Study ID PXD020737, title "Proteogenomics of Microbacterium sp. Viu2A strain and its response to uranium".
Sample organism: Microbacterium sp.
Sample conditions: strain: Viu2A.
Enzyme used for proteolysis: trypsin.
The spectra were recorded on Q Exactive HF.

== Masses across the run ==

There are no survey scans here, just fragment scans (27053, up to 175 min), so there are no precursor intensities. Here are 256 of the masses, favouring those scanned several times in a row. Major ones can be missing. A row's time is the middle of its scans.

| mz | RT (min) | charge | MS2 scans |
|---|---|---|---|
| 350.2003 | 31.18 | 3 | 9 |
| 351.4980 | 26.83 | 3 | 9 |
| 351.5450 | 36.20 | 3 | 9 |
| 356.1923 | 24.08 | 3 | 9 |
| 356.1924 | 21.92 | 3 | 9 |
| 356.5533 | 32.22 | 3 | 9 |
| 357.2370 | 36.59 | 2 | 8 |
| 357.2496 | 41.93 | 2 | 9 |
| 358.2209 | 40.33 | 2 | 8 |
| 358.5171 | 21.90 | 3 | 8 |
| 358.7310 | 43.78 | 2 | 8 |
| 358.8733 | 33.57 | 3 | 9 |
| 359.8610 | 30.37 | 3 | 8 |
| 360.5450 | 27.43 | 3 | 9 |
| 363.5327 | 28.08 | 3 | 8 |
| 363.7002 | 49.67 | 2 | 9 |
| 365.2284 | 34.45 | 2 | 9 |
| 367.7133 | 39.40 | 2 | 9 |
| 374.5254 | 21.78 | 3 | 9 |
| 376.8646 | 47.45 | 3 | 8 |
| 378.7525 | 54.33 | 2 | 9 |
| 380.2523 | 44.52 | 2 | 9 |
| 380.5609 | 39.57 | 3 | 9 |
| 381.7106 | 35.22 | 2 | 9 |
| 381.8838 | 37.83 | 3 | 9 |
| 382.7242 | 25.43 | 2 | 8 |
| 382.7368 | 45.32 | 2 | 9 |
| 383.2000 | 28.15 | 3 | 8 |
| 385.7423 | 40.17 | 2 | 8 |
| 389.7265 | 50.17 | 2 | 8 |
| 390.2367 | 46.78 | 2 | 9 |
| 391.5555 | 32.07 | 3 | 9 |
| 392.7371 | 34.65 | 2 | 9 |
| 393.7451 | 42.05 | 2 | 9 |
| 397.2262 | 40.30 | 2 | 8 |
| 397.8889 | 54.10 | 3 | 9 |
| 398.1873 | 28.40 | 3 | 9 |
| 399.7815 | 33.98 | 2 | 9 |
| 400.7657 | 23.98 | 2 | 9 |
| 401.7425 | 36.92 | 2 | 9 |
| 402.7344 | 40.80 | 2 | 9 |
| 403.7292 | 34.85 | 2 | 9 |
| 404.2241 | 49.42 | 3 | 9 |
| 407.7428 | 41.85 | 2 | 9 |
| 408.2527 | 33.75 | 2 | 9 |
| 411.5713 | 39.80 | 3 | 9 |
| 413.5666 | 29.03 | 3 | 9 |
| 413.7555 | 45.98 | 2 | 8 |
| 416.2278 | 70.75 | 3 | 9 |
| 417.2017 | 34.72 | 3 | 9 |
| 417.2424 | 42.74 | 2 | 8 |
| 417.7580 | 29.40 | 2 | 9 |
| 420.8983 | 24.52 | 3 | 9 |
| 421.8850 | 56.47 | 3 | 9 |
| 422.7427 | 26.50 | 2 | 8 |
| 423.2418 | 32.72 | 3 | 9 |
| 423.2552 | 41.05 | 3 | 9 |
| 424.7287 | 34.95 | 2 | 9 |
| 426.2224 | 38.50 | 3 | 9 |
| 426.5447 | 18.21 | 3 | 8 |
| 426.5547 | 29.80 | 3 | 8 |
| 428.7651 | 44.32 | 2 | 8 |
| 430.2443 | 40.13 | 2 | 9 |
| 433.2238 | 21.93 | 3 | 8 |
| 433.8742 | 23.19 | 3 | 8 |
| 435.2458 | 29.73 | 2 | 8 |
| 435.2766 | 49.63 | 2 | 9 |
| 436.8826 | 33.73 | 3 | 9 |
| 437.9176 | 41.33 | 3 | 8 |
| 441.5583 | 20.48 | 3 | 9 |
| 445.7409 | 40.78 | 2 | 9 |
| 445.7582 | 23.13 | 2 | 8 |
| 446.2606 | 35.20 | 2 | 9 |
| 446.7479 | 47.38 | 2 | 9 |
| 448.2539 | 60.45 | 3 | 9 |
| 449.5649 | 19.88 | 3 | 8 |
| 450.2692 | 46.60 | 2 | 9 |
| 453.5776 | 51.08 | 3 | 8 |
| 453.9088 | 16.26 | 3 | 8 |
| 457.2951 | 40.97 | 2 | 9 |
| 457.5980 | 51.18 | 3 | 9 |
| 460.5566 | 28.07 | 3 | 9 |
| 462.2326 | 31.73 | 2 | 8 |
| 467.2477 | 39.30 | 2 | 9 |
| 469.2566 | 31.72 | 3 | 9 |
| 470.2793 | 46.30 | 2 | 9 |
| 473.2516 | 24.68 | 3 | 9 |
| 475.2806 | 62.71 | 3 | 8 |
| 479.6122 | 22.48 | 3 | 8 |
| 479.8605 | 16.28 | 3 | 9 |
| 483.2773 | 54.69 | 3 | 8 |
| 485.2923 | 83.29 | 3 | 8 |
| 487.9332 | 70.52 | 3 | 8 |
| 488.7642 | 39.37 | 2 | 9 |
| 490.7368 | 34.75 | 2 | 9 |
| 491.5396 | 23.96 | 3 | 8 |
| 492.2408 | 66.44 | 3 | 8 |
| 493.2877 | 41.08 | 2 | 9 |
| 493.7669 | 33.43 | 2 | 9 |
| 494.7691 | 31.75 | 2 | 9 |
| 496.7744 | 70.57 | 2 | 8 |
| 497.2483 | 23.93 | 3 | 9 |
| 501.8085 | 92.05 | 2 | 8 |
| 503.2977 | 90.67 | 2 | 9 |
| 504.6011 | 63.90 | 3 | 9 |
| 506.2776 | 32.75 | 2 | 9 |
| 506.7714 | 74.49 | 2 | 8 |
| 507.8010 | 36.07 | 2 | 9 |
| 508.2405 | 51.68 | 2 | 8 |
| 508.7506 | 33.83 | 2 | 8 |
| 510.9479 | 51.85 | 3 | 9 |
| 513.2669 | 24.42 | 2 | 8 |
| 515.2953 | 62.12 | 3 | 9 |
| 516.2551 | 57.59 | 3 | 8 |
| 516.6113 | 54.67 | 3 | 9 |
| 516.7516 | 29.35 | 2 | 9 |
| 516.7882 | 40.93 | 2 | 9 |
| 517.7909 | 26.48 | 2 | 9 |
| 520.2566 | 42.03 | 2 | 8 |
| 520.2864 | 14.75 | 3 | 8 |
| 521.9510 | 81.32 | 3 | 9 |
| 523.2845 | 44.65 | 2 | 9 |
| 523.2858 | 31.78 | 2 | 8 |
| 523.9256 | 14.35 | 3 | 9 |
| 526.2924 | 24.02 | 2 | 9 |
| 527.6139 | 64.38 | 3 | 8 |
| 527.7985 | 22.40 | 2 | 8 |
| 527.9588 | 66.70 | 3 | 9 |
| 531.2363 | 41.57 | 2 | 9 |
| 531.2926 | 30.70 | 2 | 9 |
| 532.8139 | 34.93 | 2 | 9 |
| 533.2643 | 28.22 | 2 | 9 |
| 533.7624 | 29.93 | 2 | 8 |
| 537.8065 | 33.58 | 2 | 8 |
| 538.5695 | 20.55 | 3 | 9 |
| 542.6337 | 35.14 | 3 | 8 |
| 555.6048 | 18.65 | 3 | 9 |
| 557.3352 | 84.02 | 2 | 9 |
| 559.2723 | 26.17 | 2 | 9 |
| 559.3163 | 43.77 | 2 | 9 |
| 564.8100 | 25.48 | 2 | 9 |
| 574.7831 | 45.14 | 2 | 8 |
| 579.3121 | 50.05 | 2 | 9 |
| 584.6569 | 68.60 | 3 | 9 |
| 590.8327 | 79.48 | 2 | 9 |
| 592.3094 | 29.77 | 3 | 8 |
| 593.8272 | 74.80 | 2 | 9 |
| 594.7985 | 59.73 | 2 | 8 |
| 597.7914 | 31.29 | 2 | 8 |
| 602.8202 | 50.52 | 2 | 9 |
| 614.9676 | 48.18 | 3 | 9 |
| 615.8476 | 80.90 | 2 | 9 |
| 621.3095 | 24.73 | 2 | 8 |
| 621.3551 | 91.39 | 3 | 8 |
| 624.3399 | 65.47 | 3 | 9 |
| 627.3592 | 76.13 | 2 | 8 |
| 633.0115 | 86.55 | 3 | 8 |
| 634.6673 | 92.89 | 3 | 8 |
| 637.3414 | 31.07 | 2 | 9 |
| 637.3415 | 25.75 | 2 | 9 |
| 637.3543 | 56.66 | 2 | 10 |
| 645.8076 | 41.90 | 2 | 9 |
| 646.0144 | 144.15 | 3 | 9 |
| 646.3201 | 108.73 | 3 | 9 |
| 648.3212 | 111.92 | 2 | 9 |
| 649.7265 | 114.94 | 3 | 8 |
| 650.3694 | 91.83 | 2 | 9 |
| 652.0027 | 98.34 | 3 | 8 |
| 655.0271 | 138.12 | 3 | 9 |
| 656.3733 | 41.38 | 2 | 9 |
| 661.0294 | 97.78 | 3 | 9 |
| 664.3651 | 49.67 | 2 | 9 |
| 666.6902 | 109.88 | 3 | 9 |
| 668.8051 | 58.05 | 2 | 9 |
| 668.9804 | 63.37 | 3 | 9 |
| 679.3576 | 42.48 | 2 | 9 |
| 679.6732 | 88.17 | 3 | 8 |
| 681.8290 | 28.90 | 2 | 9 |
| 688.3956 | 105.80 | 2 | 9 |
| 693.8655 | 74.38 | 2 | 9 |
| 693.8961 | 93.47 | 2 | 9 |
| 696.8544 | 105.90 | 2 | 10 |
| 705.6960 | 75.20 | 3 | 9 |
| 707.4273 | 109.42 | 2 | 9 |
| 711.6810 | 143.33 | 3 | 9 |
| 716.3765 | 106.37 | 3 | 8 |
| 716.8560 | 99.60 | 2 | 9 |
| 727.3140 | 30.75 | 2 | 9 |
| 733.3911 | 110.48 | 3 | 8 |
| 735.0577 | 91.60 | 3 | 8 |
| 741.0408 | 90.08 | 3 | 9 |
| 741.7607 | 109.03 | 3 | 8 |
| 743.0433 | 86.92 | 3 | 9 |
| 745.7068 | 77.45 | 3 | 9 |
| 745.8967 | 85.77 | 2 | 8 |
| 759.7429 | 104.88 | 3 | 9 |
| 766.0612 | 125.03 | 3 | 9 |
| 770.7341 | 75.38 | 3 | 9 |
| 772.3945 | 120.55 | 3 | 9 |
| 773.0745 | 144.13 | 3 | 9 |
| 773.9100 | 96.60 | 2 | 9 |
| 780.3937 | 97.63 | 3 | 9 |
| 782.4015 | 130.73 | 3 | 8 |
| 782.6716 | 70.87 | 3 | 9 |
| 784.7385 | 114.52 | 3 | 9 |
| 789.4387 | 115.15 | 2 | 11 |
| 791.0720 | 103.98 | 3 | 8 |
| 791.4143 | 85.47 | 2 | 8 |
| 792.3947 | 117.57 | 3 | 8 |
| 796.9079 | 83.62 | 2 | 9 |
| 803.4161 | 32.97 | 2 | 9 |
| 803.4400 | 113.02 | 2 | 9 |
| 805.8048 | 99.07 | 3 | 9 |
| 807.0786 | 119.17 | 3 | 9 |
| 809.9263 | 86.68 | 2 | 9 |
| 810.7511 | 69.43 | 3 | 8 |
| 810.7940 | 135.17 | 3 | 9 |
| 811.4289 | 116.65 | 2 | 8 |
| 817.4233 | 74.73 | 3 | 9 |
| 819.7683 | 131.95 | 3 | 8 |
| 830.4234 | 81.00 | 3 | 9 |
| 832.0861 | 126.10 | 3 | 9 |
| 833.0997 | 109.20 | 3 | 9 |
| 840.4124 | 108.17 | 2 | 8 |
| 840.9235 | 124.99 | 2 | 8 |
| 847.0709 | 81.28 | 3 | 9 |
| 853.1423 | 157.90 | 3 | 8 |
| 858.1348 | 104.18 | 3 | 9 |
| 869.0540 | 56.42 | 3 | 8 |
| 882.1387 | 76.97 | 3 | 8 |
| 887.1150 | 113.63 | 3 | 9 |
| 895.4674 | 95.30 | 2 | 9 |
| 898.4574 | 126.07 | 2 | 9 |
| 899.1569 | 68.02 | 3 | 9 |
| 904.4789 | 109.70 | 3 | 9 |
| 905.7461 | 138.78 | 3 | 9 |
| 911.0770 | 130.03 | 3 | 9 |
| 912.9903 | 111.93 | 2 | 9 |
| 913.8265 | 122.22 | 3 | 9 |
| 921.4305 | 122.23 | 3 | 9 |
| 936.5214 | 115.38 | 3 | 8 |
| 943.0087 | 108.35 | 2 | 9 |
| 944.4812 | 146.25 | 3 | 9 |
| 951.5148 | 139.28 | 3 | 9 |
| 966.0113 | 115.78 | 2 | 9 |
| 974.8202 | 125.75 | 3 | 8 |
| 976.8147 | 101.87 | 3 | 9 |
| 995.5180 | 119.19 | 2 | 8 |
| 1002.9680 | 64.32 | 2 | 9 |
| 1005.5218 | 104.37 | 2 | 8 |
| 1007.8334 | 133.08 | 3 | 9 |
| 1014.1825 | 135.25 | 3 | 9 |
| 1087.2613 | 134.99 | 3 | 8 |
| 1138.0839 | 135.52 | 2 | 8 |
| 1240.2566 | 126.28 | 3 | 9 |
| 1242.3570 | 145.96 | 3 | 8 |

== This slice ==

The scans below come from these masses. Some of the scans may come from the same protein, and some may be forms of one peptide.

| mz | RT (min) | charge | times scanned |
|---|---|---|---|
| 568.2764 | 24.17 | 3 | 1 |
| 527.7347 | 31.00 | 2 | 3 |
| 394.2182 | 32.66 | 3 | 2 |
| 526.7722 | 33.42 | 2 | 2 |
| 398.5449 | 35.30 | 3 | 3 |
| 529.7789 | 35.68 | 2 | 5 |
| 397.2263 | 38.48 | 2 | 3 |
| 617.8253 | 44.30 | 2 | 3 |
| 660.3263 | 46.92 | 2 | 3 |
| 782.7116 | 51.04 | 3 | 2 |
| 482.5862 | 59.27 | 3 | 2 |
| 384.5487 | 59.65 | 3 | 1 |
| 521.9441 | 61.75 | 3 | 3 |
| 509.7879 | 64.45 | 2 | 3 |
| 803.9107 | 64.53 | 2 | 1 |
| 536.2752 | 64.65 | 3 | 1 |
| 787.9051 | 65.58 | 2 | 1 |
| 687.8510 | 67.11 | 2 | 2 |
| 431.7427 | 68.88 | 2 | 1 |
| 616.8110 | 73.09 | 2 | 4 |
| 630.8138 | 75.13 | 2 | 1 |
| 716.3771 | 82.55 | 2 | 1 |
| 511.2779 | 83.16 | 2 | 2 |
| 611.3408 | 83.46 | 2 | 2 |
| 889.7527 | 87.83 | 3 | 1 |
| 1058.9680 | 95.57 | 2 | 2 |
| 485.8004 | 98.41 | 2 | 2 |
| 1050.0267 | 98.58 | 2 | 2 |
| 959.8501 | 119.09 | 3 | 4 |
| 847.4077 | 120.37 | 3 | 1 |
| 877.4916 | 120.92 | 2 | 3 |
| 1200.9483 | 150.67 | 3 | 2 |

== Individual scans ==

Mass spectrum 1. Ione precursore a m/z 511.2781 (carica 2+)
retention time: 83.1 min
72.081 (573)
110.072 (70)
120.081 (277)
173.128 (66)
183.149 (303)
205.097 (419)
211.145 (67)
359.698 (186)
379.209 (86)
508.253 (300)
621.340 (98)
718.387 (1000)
Fragment matches:
mz,ion
379.209,y3+ +GFR
508.253,y4+ +E
621.340,y5+ +I
718.387,y6+ +P
359.698,y6++
205.097,b2+ +FG
183.149,int PI-CO
211.145,int PI
72.081,imm V
120.081,imm F
Top candidate: FGVPIEGFR
How sure: firm, 99%

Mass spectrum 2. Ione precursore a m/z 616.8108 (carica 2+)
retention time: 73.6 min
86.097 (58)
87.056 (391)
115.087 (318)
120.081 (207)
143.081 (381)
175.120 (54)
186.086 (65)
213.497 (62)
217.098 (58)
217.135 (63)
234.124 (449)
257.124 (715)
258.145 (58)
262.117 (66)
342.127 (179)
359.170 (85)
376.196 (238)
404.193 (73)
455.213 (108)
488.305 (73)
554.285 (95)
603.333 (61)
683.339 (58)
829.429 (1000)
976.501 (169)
Fragment matches:
mz,ion
488.305,y4+
603.333,y5+ +D
829.429,y7+ +PE
976.501,y8+ +F
143.081,b2+ +AA
257.124,b3+ +N
404.193,b4+ +F
258.145,y2-H2O+
115.087,a2+
376.196,a4+
186.086,int AN
234.124,int NF-CO
262.117,int NF
342.127,int PED
359.170,int NFP
455.213,int PEDL
554.285,int PEDLV
86.097,imm L/I
87.056,imm N
120.081,imm F
Top candidate: AANFPEDLVEK
How sure: firm, 99%

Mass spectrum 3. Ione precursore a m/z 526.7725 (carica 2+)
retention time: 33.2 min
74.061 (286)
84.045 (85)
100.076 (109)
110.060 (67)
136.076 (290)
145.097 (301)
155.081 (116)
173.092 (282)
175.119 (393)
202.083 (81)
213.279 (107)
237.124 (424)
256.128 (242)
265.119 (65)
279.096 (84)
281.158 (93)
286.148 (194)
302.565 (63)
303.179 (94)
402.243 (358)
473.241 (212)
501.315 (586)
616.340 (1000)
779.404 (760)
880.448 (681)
Fragment matches:
mz,ion
175.119,y1+ +R
303.179,y2+ +Q
402.243,y3+ +V
501.315,y4+ +V
616.340,y5+ +D
779.404,y6+ +Y
880.448,y7+ +T
173.092,b2+ +AT
286.148,y2-NH3+
155.081,b2-H2O+
256.128,b3-H2O+
145.097,a2+
237.124,int TY-CO
265.119,int TY
279.096,int YD
74.061,imm T
84.045,imm Q-NH3
136.076,imm Y
Top candidate: ATTYDVVQR
How sure: firm, 99%

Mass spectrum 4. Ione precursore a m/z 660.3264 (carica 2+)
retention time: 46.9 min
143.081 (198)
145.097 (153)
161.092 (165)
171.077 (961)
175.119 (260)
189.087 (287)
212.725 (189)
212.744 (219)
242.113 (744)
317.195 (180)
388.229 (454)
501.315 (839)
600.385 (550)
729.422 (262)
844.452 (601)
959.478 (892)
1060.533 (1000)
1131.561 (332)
Fragment matches:
mz,ion
175.119,y1+ +R
317.195,y3+ +AA
388.229,y4+ +A
501.315,y5+ +L
600.385,y6+ +V
729.422,y7+ +E
844.452,y8+ +D
959.478,y9+ +D
1060.533,y10+ +T
1131.561,y11+ +A
189.087,b2+ +ST
171.077,b2-H2O+
242.113,b3-H2O+
161.092,a2+
143.081,int AA
Top candidate: STATDDEVLAAAR
How sure: firm, 99%

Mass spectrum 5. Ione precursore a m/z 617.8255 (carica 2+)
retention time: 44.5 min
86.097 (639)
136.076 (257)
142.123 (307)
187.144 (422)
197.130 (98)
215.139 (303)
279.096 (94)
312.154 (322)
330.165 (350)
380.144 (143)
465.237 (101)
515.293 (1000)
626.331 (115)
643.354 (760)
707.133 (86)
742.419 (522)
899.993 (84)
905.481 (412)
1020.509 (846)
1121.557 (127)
Fragment matches:
mz,ion
515.293,y5+
643.354,y6+ +Q
742.419,y7+ +V
905.481,y8+ +Y
1020.509,y9+ +D
1121.557,y10+ +T
215.139,b2+ +LT
330.165,b3+ +D
197.130,b2-H2O+
312.154,b3-H2O+
187.144,a2+
279.096,int DY
380.144,int TDY
86.097,imm L/I
136.076,imm Y
Top candidate: LTDYVQPSGVR
How sure: firm, 99%

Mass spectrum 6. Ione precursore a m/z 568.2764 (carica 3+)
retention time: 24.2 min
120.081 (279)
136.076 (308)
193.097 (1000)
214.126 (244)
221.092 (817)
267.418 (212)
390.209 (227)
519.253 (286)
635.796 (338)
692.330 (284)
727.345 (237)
Fragment matches:
mz,ion
390.209,y4+
519.253,y5+ +E
727.345,y7+ +AH
635.796,y12++
692.330,y13++ +L
221.092,b2+ +GY
193.097,a2+
136.076,imm Y
Top candidate: GYVLDQGKDAHEGTGR
How sure: good, 90%

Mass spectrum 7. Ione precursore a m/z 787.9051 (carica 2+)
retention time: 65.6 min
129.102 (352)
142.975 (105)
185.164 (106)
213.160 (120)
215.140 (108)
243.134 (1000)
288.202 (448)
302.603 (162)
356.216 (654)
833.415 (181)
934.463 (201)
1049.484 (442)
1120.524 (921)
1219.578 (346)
Fragment matches:
mz,ion
288.202,y2+ +LR
833.415,y8+
934.463,y9+ +T
1049.484,y10+ +D
1120.524,y11+ +A
1219.578,y12+ +V
243.134,b2+ +LE
356.216,b3+ +L
215.140,a2+
185.164,int LV-CO
213.160,int LV
Top candidate: LELVADTGSTNADLR
How sure: firm, 99%

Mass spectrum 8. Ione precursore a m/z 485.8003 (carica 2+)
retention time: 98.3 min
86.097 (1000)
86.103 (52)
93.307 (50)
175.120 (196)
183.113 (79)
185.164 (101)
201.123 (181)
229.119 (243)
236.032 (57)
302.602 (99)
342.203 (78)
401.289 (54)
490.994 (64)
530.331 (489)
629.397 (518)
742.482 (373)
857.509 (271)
Fragment matches:
mz,ion
175.120,y1+ +R
401.289,y3+ +IL
530.331,y4+ +E
629.397,y5+ +V
742.482,y6+ +I
857.509,y7+ +D
229.119,b2+ +LD
342.203,b3+ +I
201.123,a2+
86.097,imm L/I
Top candidate: LDIVEILR
How sure: firm, 99%

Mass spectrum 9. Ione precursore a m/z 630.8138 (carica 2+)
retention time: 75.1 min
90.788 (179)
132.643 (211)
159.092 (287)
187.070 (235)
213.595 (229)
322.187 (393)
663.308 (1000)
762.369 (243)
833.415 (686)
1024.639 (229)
Fragment matches:
mz,ion
322.187,y2+ +FR
663.308,y5+ +PED
762.369,y6+ +V
833.415,y7+ +A
187.070,b2+ +DA
Top candidate: DALQAVPEDFR
How sure: firm, 99%

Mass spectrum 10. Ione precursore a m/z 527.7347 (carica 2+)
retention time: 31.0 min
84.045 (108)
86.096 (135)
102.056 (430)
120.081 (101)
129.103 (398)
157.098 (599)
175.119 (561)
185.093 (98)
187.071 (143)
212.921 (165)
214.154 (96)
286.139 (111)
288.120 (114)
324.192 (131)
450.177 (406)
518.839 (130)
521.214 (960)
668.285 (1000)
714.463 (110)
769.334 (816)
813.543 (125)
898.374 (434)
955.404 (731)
Fragment matches:
mz,ion
175.119,y1+ +R
450.177,y3+ +C[+57.0215]D
521.214,y4+ +A
668.285,y5+ +F
769.334,y6+ +T
898.374,y7+ +E
955.404,y8+ +G
157.098,b2+ +VG
286.139,b3+ +E
129.103,a2+
187.071,int GE
288.120,int GET
84.045,imm E-H2O
102.056,imm E
120.081,imm F
Top candidate: VGETFAC[+57.0215]DR
How sure: firm, 99%

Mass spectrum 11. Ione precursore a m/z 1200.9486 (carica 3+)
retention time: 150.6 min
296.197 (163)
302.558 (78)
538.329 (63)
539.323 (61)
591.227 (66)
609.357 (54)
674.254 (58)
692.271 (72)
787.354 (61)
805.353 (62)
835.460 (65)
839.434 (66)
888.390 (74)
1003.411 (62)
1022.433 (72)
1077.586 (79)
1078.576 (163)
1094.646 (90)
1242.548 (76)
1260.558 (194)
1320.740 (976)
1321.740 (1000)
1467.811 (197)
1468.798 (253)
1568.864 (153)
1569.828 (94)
Fragment matches: no assignments
Top candidate: no reliable match

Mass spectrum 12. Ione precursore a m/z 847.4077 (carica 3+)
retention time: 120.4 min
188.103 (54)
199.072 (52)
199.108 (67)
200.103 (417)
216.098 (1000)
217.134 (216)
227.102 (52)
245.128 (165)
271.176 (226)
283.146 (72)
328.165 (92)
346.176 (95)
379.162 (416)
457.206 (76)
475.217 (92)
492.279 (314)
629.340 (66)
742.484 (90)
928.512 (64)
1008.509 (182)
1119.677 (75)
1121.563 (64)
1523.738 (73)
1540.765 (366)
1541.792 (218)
Fragment matches:
mz,ion
492.279,y4+
629.340,y5+ +H
928.512,y7+ +LW
1540.765,y13+
216.098,b2+ +TN
379.162,b3+ +Y
1523.738,y13-NH3+
199.072,b2-NH3+
188.103,a2+
199.108,int PT
217.134,int FP-CO
227.102,int EP
245.128,int FP
328.165,int PFT-H2O
346.176,int PFT
475.217,int PFTE
Top candidate: TNYFPFTEPSAELDLWHPTFK
How sure: good, 90%

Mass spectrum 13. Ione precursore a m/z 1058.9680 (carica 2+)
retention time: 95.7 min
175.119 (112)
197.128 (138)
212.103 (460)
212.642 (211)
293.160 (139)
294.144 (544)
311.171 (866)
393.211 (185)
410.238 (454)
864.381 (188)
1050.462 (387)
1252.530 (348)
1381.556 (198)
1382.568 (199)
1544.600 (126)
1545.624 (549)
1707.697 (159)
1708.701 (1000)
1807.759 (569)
Fragment matches:
mz,ion
175.119,y1+ +R
864.381,y7+
1050.462,y8+ +W
1252.530,y10+ +SD
1381.556,y11+ +E
1544.600,y12+ +Y
1707.697,y13+ +Y
212.103,b2+ +NP
311.171,b3+ +V
410.238,b4+ +V
293.160,b3-H2O+
294.144,b3-NH3+
393.211,b4-NH3+
197.128,int PV
1382.568,y11+ 13C
Top candidate: NPVVYYESDWGSEEWTR
How sure: firm, 99%

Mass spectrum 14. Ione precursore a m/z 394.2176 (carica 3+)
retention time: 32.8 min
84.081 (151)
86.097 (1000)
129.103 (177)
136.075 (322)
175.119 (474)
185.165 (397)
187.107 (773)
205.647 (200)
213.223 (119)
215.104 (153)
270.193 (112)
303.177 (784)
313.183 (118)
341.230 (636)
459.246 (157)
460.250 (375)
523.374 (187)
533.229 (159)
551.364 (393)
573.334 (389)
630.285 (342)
Fragment matches:
mz,ion
175.119,y1+ +R
303.177,y2+ +Q
533.229,y4+ +DD
630.285,y5+ +P
270.193,b2+ +LR
341.230,b3+ +A
551.364,b5+ +PL
523.374,a5+
86.097,imm L/I
Top candidate: LRAPLPDDQR
How sure: firm, 99%

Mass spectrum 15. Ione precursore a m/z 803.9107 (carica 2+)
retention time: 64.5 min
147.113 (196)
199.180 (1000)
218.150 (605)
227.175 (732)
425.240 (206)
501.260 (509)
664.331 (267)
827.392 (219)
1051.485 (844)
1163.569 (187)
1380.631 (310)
Fragment matches:
mz,ion
147.113,y1+ +K
218.150,y2+ +A
501.260,y5+ +GPE
664.331,y6+ +Y
827.392,y7+ +Y
1051.485,y9+ +SH
1380.631,y12+ +ESL
227.175,b2+ +IL
1163.569,b10+
425.240,b4-H2O+
199.180,a2+
Top candidate: ILESLSHYYGPEAK
How sure: firm, 99%

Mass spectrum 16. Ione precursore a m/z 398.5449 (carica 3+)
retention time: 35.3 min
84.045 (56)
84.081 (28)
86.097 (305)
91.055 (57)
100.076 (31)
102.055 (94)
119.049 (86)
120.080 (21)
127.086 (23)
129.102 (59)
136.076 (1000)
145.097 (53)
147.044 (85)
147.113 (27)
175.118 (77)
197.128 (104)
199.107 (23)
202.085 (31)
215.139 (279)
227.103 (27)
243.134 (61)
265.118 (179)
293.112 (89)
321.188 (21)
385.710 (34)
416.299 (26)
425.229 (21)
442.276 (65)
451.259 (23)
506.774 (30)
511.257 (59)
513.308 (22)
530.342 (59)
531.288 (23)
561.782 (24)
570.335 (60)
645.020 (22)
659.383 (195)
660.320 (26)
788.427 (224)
Fragment matches:
mz,ion
147.113,y1+ +K
416.299,y3+ +LR
530.342,y4+ +N
659.383,y5+ +E
788.427,y6+ +E
451.259,y7++ +I
293.112,b2+ +YE
129.102,y1-H2O+
321.188,y5-H2O++
385.710,y6-H2O++
506.774,y8-H2O++
265.118,a2+
215.139,int EI-CO
243.134,int EI
84.045,imm E-H2O
84.081,imm K-NH3
86.097,imm L/I
102.055,imm E
136.076,imm Y
Top candidate: YEIEENLRK
How sure: firm, 99%

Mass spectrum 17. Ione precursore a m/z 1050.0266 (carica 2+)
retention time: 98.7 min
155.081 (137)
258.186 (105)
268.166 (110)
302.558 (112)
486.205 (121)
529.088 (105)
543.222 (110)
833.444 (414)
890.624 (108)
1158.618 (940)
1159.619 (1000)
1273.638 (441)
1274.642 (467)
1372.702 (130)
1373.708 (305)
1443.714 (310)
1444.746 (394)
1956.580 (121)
Fragment matches:
mz,ion
833.444,y9+
1158.618,y12+ +PID
1273.638,y13+ +D
1372.702,y14+ +V
155.081,b2+ +GP
268.166,b3+ +L
543.222,b5+ +C[+57.0215]D
486.205,int PLC[+57.0215]D
1159.619,y12+ 13C
1274.642,y13+ 13C
Top candidate: GPLC[+57.0215]DIAVDPIDGTSLTAAGR
How sure: good, 90%

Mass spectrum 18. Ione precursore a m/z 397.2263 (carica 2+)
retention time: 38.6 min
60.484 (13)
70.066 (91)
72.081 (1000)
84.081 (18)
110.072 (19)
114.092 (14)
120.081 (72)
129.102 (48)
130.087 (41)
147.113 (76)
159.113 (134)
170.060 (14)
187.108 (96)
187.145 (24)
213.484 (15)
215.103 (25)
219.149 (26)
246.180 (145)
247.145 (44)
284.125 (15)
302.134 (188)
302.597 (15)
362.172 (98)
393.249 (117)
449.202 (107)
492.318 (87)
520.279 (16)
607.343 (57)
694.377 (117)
Fragment matches:
mz,ion
147.113,y1+ +K
246.180,y2+ +V
393.249,y3+ +F
492.318,y4+ +V
607.343,y5+ +D
694.377,y6+ +S
187.108,b2+ +VS
302.134,b3+ +D
129.102,y1-H2O+
130.087,y1-NH3+
284.125,b3-H2O+
159.113,a2+
215.103,int DV
219.149,int VF-CO
247.145,int VF
362.172,int DVF
449.202,int SDVF
72.081,imm V
84.081,imm K-NH3
120.081,imm F
Top candidate: VSDVFVK
How sure: firm, 99%

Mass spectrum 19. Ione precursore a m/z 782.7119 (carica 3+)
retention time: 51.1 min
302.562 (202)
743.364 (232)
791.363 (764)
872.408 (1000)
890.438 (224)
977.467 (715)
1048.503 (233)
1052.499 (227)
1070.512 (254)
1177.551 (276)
Fragment matches:
mz,ion
791.363,y7+
890.438,y8+ +V
977.467,y9+ +S
1048.503,y10+ +A
1177.551,y11+ +E
743.364,b7+
872.408,b8+ +E
1070.512,b10+ +PT
1052.499,b10-H2O+
Top candidate: GERDTIAEPTVEASVENGTTNR
How sure: good, 90%

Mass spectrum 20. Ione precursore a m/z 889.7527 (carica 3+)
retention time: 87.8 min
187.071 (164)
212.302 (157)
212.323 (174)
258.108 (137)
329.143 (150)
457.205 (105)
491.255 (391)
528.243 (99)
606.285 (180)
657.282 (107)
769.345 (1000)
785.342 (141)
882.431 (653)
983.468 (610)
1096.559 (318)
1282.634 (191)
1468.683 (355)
Fragment matches:
mz,ion
491.255,y4+
606.285,y5+ +D
769.345,y6+ +Y
882.431,y7+ +I
983.468,y8+ +T
1096.559,y9+ +L
1282.634,y11+ +GE
1468.683,y13+ +GE
457.205,b5+
528.243,b6+ +A
657.282,b7+ +E
785.342,b9+ +GA
187.071,int EG
258.108,int QE
329.143,int AQE
Top candidate: GAQEAAEGASVEVGEGELTIYDNTTR
How sure: good, 90%

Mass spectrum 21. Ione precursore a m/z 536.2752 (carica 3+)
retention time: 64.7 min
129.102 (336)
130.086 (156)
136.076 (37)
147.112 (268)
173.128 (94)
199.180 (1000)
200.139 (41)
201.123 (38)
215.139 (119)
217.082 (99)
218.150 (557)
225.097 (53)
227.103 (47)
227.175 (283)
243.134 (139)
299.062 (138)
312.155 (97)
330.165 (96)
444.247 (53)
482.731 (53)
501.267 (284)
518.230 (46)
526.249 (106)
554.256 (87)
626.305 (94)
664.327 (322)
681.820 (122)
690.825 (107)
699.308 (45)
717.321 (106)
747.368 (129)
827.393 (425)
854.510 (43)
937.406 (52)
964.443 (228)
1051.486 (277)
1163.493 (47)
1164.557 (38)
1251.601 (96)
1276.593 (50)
The same neutral mass as scan 15, in a different charge state and at about the same time. Recurring here: that scan's b2+, y1+, y2+, y5+, y6+, y7+ and y9+.
Fragment matches:
mz,ion
147.112,y1+ +K
218.150,y2+ +A
444.247,y4+ +PE
501.267,y5+ +G
664.327,y6+ +Y
827.393,y7+ +Y
964.443,y8+ +H
482.731,y8++
1051.486,y9+ +S
526.249,y9++
1164.557,y10+ +L
1251.601,y11+ +S
626.305,y11++
690.825,y12++ +E
747.368,y13++ +L
227.175,b2+ +IL
129.102,y1-H2O+
130.086,y1-NH3+
200.139,y2-H2O+
201.123,y2-NH3+
330.165,y3-NH3+
681.820,y12-H2O++
199.180,a2+
215.139,int LE-CO
217.082,int ES
225.097,int SH
227.103,int PE
243.134,int LE
136.076,imm Y
Top candidate: ILESLSHYYGPEAK
How sure: firm, 99%

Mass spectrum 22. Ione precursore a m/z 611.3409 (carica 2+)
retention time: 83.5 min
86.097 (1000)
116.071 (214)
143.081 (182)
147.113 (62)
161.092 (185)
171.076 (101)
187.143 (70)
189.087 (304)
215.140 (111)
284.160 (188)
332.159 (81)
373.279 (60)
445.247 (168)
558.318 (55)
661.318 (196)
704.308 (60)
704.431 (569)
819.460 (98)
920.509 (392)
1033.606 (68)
Fragment matches:
mz,ion
147.113,y1+ +K
373.279,y3+ +LL
704.431,y6+ +PYA
819.460,y7+ +D
920.509,y8+ +T
1033.606,y9+ +I
189.087,b2+ +ST
171.076,b2-H2O+
284.160,b3-H2O+
161.092,a2+
187.143,int TI-CO
215.140,int TI
332.159,int PYA
445.247,int PYAL
86.097,imm L/I
Top candidate: STITDPYALLK
How sure: firm, 99%

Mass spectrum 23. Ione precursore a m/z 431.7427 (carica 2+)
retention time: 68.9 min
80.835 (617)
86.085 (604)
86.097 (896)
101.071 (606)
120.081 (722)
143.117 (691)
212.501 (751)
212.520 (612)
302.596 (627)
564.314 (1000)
Fragment matches:
mz,ion
564.314,y4+
101.071,a2+
86.097,imm L/I
120.081,imm F
Top candidate: GAGIELFR
How sure: tentative, 60%
Runners-up: anything else (tentative, 40%)

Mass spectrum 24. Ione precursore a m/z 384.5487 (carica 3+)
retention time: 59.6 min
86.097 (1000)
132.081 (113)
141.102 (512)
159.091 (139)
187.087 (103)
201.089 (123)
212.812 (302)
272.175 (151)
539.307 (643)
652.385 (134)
Fragment matches:
mz,ion
539.307,y5+
652.385,y6+ +L
272.175,a2+
201.089,int EA
86.097,imm L/I
159.091,imm W
Top candidate: LWEALGAHVR
How sure: tentative, 60%
Runners-up: anything else (tentative, 40%)

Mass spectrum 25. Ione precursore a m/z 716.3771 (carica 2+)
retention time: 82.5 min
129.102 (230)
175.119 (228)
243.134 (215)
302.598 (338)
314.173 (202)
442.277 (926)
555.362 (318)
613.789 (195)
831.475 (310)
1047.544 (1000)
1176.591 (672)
Fragment matches:
mz,ion
175.119,y1+ +R
442.277,y4+ +PAV
555.362,y5+ +L
831.475,y7+ +EF
1047.544,y9+ +SE
1176.591,y10+ +E
243.134,int LE
314.173,int ALE
Top candidate: AALESEEFLPAVR
How sure: firm, 99%

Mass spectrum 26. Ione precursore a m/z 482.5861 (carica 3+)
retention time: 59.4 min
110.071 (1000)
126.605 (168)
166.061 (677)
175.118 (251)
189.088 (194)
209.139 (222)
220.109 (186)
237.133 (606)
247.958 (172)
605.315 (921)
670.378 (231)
Fragment matches:
mz,ion
175.118,y1+ +R
605.315,y4+ +PFW
237.133,b2+ +VH
209.139,a2+
110.071,imm H
Top candidate: VHAVYDRPFWR
How sure: good, 90%

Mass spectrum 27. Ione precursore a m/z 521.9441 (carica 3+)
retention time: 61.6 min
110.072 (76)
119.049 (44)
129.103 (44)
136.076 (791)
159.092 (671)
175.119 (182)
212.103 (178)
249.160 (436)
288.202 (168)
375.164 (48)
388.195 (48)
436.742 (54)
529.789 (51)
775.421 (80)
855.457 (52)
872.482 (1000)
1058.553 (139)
Fragment matches:
mz,ion
175.119,y1+ +R
288.202,y2+ +L
775.421,y6+
872.482,y7+ +P
436.742,y7++
1058.553,y8+ +W
529.789,y8++
855.457,y7-NH3+
249.160,a2+
136.076,imm Y
159.092,imm W
Top candidate: IYGTAWPTKEELR
How sure: good, 90%

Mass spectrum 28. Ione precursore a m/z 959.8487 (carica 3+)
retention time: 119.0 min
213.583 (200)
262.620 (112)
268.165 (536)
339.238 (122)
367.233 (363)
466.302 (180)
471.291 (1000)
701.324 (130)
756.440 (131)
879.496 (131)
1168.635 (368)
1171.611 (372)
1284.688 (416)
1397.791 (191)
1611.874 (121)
Fragment matches:
mz,ion
471.291,y5+
879.496,y9+
1171.611,y11+ +YE
1284.688,y12+ +L
1397.791,y13+ +L
1611.874,y15+ +DV
268.165,int PGL
367.233,int PGLV
466.302,int PGLVV
Top candidate: LGAPGLVVVESDEDVLLYETGHIPGAVK
How sure: tentative, 60%
Runners-up: anything else (tentative, 40%)

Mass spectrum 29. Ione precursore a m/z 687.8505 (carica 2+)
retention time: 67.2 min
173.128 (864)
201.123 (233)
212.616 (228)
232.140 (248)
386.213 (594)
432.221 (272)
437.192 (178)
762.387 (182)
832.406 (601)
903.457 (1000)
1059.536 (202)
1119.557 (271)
Fragment matches:
mz,ion
232.140,y2+ +GR
432.221,y4+ +AE
832.406,y8+
903.457,y9+ +A
1059.536,y11+ +GV
201.123,b2+ +SL
173.128,a2+
Top candidate: SLDGVATAIDAEGR
How sure: good, 90%

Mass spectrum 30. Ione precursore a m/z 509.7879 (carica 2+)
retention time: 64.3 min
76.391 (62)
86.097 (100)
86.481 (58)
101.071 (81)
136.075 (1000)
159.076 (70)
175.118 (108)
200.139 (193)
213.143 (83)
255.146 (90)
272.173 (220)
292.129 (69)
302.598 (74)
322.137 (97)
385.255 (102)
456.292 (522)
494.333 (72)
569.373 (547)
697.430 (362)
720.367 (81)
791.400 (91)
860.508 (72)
Fragment matches:
mz,ion
175.118,y1+ +R
272.173,y2+ +P
385.255,y3+ +L
456.292,y4+ +A
569.373,y5+ +L
697.430,y6+ +Q
860.508,y7+ +Y
159.076,b2+ +TG
322.137,b3+ +Y
255.146,y2-NH3+
292.129,int YQ
86.097,imm L/I
101.071,imm Q
136.075,imm Y
Top candidate: TGYQLALPR
How sure: firm, 99%

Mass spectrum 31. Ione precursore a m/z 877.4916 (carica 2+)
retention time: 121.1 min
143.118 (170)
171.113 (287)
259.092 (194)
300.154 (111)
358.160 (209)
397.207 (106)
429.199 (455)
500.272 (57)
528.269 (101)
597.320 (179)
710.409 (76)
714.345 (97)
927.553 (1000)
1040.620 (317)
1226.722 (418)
Fragment matches:
mz,ion
927.553,y9+
1040.620,y10+ +L
1226.722,y11+ +W
171.113,b2+ +AV
300.154,b3+ +E
429.199,b4+ +E
528.269,b5+ +V
714.345,b6+ +W
143.118,a2+
500.272,a5+
259.092,int EE
358.160,int VEE
397.207,int PALD
597.320,int PALDTV
Top candidate: AVEEVWLPALDTVIAK
How sure: good, 90%

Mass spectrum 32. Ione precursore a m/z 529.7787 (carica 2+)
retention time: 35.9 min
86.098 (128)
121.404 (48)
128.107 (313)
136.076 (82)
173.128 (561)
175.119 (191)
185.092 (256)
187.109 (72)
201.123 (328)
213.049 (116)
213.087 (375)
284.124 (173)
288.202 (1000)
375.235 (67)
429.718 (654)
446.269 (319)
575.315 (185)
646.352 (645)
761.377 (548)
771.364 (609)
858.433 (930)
Fragment matches:
mz,ion
175.119,y1+ +R
375.235,y3+ +LS
446.269,y4+ +A
575.315,y5+ +E
646.352,y6+ +A
761.377,y7+ +D
858.433,y8+ +P
429.718,y8++
201.123,b2+ +VT
173.128,a2+
185.092,int PD-CO
213.087,int PD
284.124,int PDA
86.098,imm L/I
Top candidate: VTPDAEALSR
How sure: firm, 99%

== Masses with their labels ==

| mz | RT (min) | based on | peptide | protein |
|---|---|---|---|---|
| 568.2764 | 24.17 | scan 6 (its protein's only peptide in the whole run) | GYVLDQGKDAHEGTGR | ABC transporter ATP-binding protein (A0AAD3X1I4) (rests on one peptide) |
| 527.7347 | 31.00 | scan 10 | VGETFAC[+57.0215]DR | rocD |
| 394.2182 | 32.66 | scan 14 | LRAPLPDDQR | Acyl-CoA thioesterase 2 (A0AAD3X4U4) |
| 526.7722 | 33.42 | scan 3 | ATTYDVVQR | hisF |
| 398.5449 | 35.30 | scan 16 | YEIEENLRK | thrS |
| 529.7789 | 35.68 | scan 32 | VTPDAEALSR | O-succinylbenzoate synthase (A0ACD4B8Q7) |
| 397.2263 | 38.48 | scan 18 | VSDVFVK | sucC |
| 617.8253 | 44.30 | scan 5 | LTDYVQPSGVR | dapD |
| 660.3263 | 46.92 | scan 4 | STATDDEVLAAAR | Fatty acid ABC transporter ATP-binding/permease protein (A0AAD3X2P4) |
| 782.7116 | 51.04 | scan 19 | GERDTIAEPTVEASVENGTTNR | Xaa-Pro aminopeptidase (A0AAD3ZZT5) |
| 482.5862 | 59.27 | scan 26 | VHAVYDRPFWR | FAD-dependent oxidoreductase (A0ACD4B479) |
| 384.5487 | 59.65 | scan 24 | LWEALGAHVR (uncertain) | glgB, if the peptide is right |
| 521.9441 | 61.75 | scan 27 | IYGTAWPTKEELR | thrS |
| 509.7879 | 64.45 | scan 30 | TGYQLALPR | glgB |
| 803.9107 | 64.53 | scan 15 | ILESLSHYYGPEAK | FAD-dependent oxidoreductase (A0ACD4B479) |
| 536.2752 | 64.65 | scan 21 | ILESLSHYYGPEAK | FAD-dependent oxidoreductase (A0ACD4B479) |
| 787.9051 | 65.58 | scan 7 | LELVADTGSTNADLR | Biotin--[acetyl-CoA-carboxylase] ligase (A0ACD4B2F8) |
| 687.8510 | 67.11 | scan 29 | SLDGVATAIDAEGR | Biotin--[acetyl-CoA-carboxylase] ligase (A0ACD4B2F8) |
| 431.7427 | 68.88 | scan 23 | GAGIELFR (uncertain) | hisC, if the peptide is right |
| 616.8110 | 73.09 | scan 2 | AANFPEDLVEK | sucC |
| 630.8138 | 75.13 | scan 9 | DALQAVPEDFR | sigR |
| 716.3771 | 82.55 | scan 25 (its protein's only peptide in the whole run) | AALESEEFLPAVR | DSBA oxidoreductase (A0A4Y4B5P3) (rests on one peptide) |
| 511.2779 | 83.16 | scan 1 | FGVPIEGFR | Dehydrogenase (A0AAD3X0S0) |
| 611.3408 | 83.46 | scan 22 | STITDPYALLK | purB |
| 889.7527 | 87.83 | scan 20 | GAQEAAEGASVEVGEGELTIYDNTTR | thrS |
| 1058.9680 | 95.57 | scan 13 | NPVVYYESDWGSEEWTR | FAD-dependent oxidoreductase (A0ACD4B479) |
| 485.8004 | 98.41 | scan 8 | LDIVEILR | Response regulator (A0ACD4BCA7) |
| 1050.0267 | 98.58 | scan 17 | GPLC[+57.0215]DIAVDPIDGTSLTAAGR | glpX |
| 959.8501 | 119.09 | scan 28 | LGAPGLVVVESDEDVLLYETGHIPGAVK (uncertain) | Sulfurtransferase (A0A4Y4B5P2), if the peptide is right |
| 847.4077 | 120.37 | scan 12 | TNYFPFTEPSAELDLWHPTFK | pheS |
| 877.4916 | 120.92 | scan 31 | AVEEVWLPALDTVIAK | purB |
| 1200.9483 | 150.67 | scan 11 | not assigned | - |

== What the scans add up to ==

- Scans 2 and 18: 2 peptides of Succinate--CoA ligase [ADP-forming] subunit beta (sucC, A0AAD3X1V0, Microbacterium maritypicum). These scans cover residues 158-175 of its 388 residues.
- Scans 7 and 29: 2 peptides of Biotin--[acetyl-CoA-carboxylase] ligase (NMQ05_11550, A0ACD4B2F8, Microbacterium maritypicum). These scans cover residues 13-27 and 218-231 of its 256 residues.
- Scans 13, 15, 21 and 26: 3 peptides of FAD-dependent oxidoreductase (NMQ05_14310, A0ACD4B479, Microbacterium maritypicum). These scans cover residues 296-306 and 361-391 of its 460 residues.
- Scans 16, 20 and 27: 3 peptides of Threonine--tRNA ligase (thrS, A0AAD3X8C7, Microbacterium maritypicum). These scans cover residues 146-171, 218-230 and 276-284 of its 662 residues.
- Scans 22 and 31: 2 peptides of Adenylosuccinate lyase (purB, A0ACD4BAY7, Microbacterium maritypicum). These scans cover residues 139-154 and 403-413 of its 460 residues.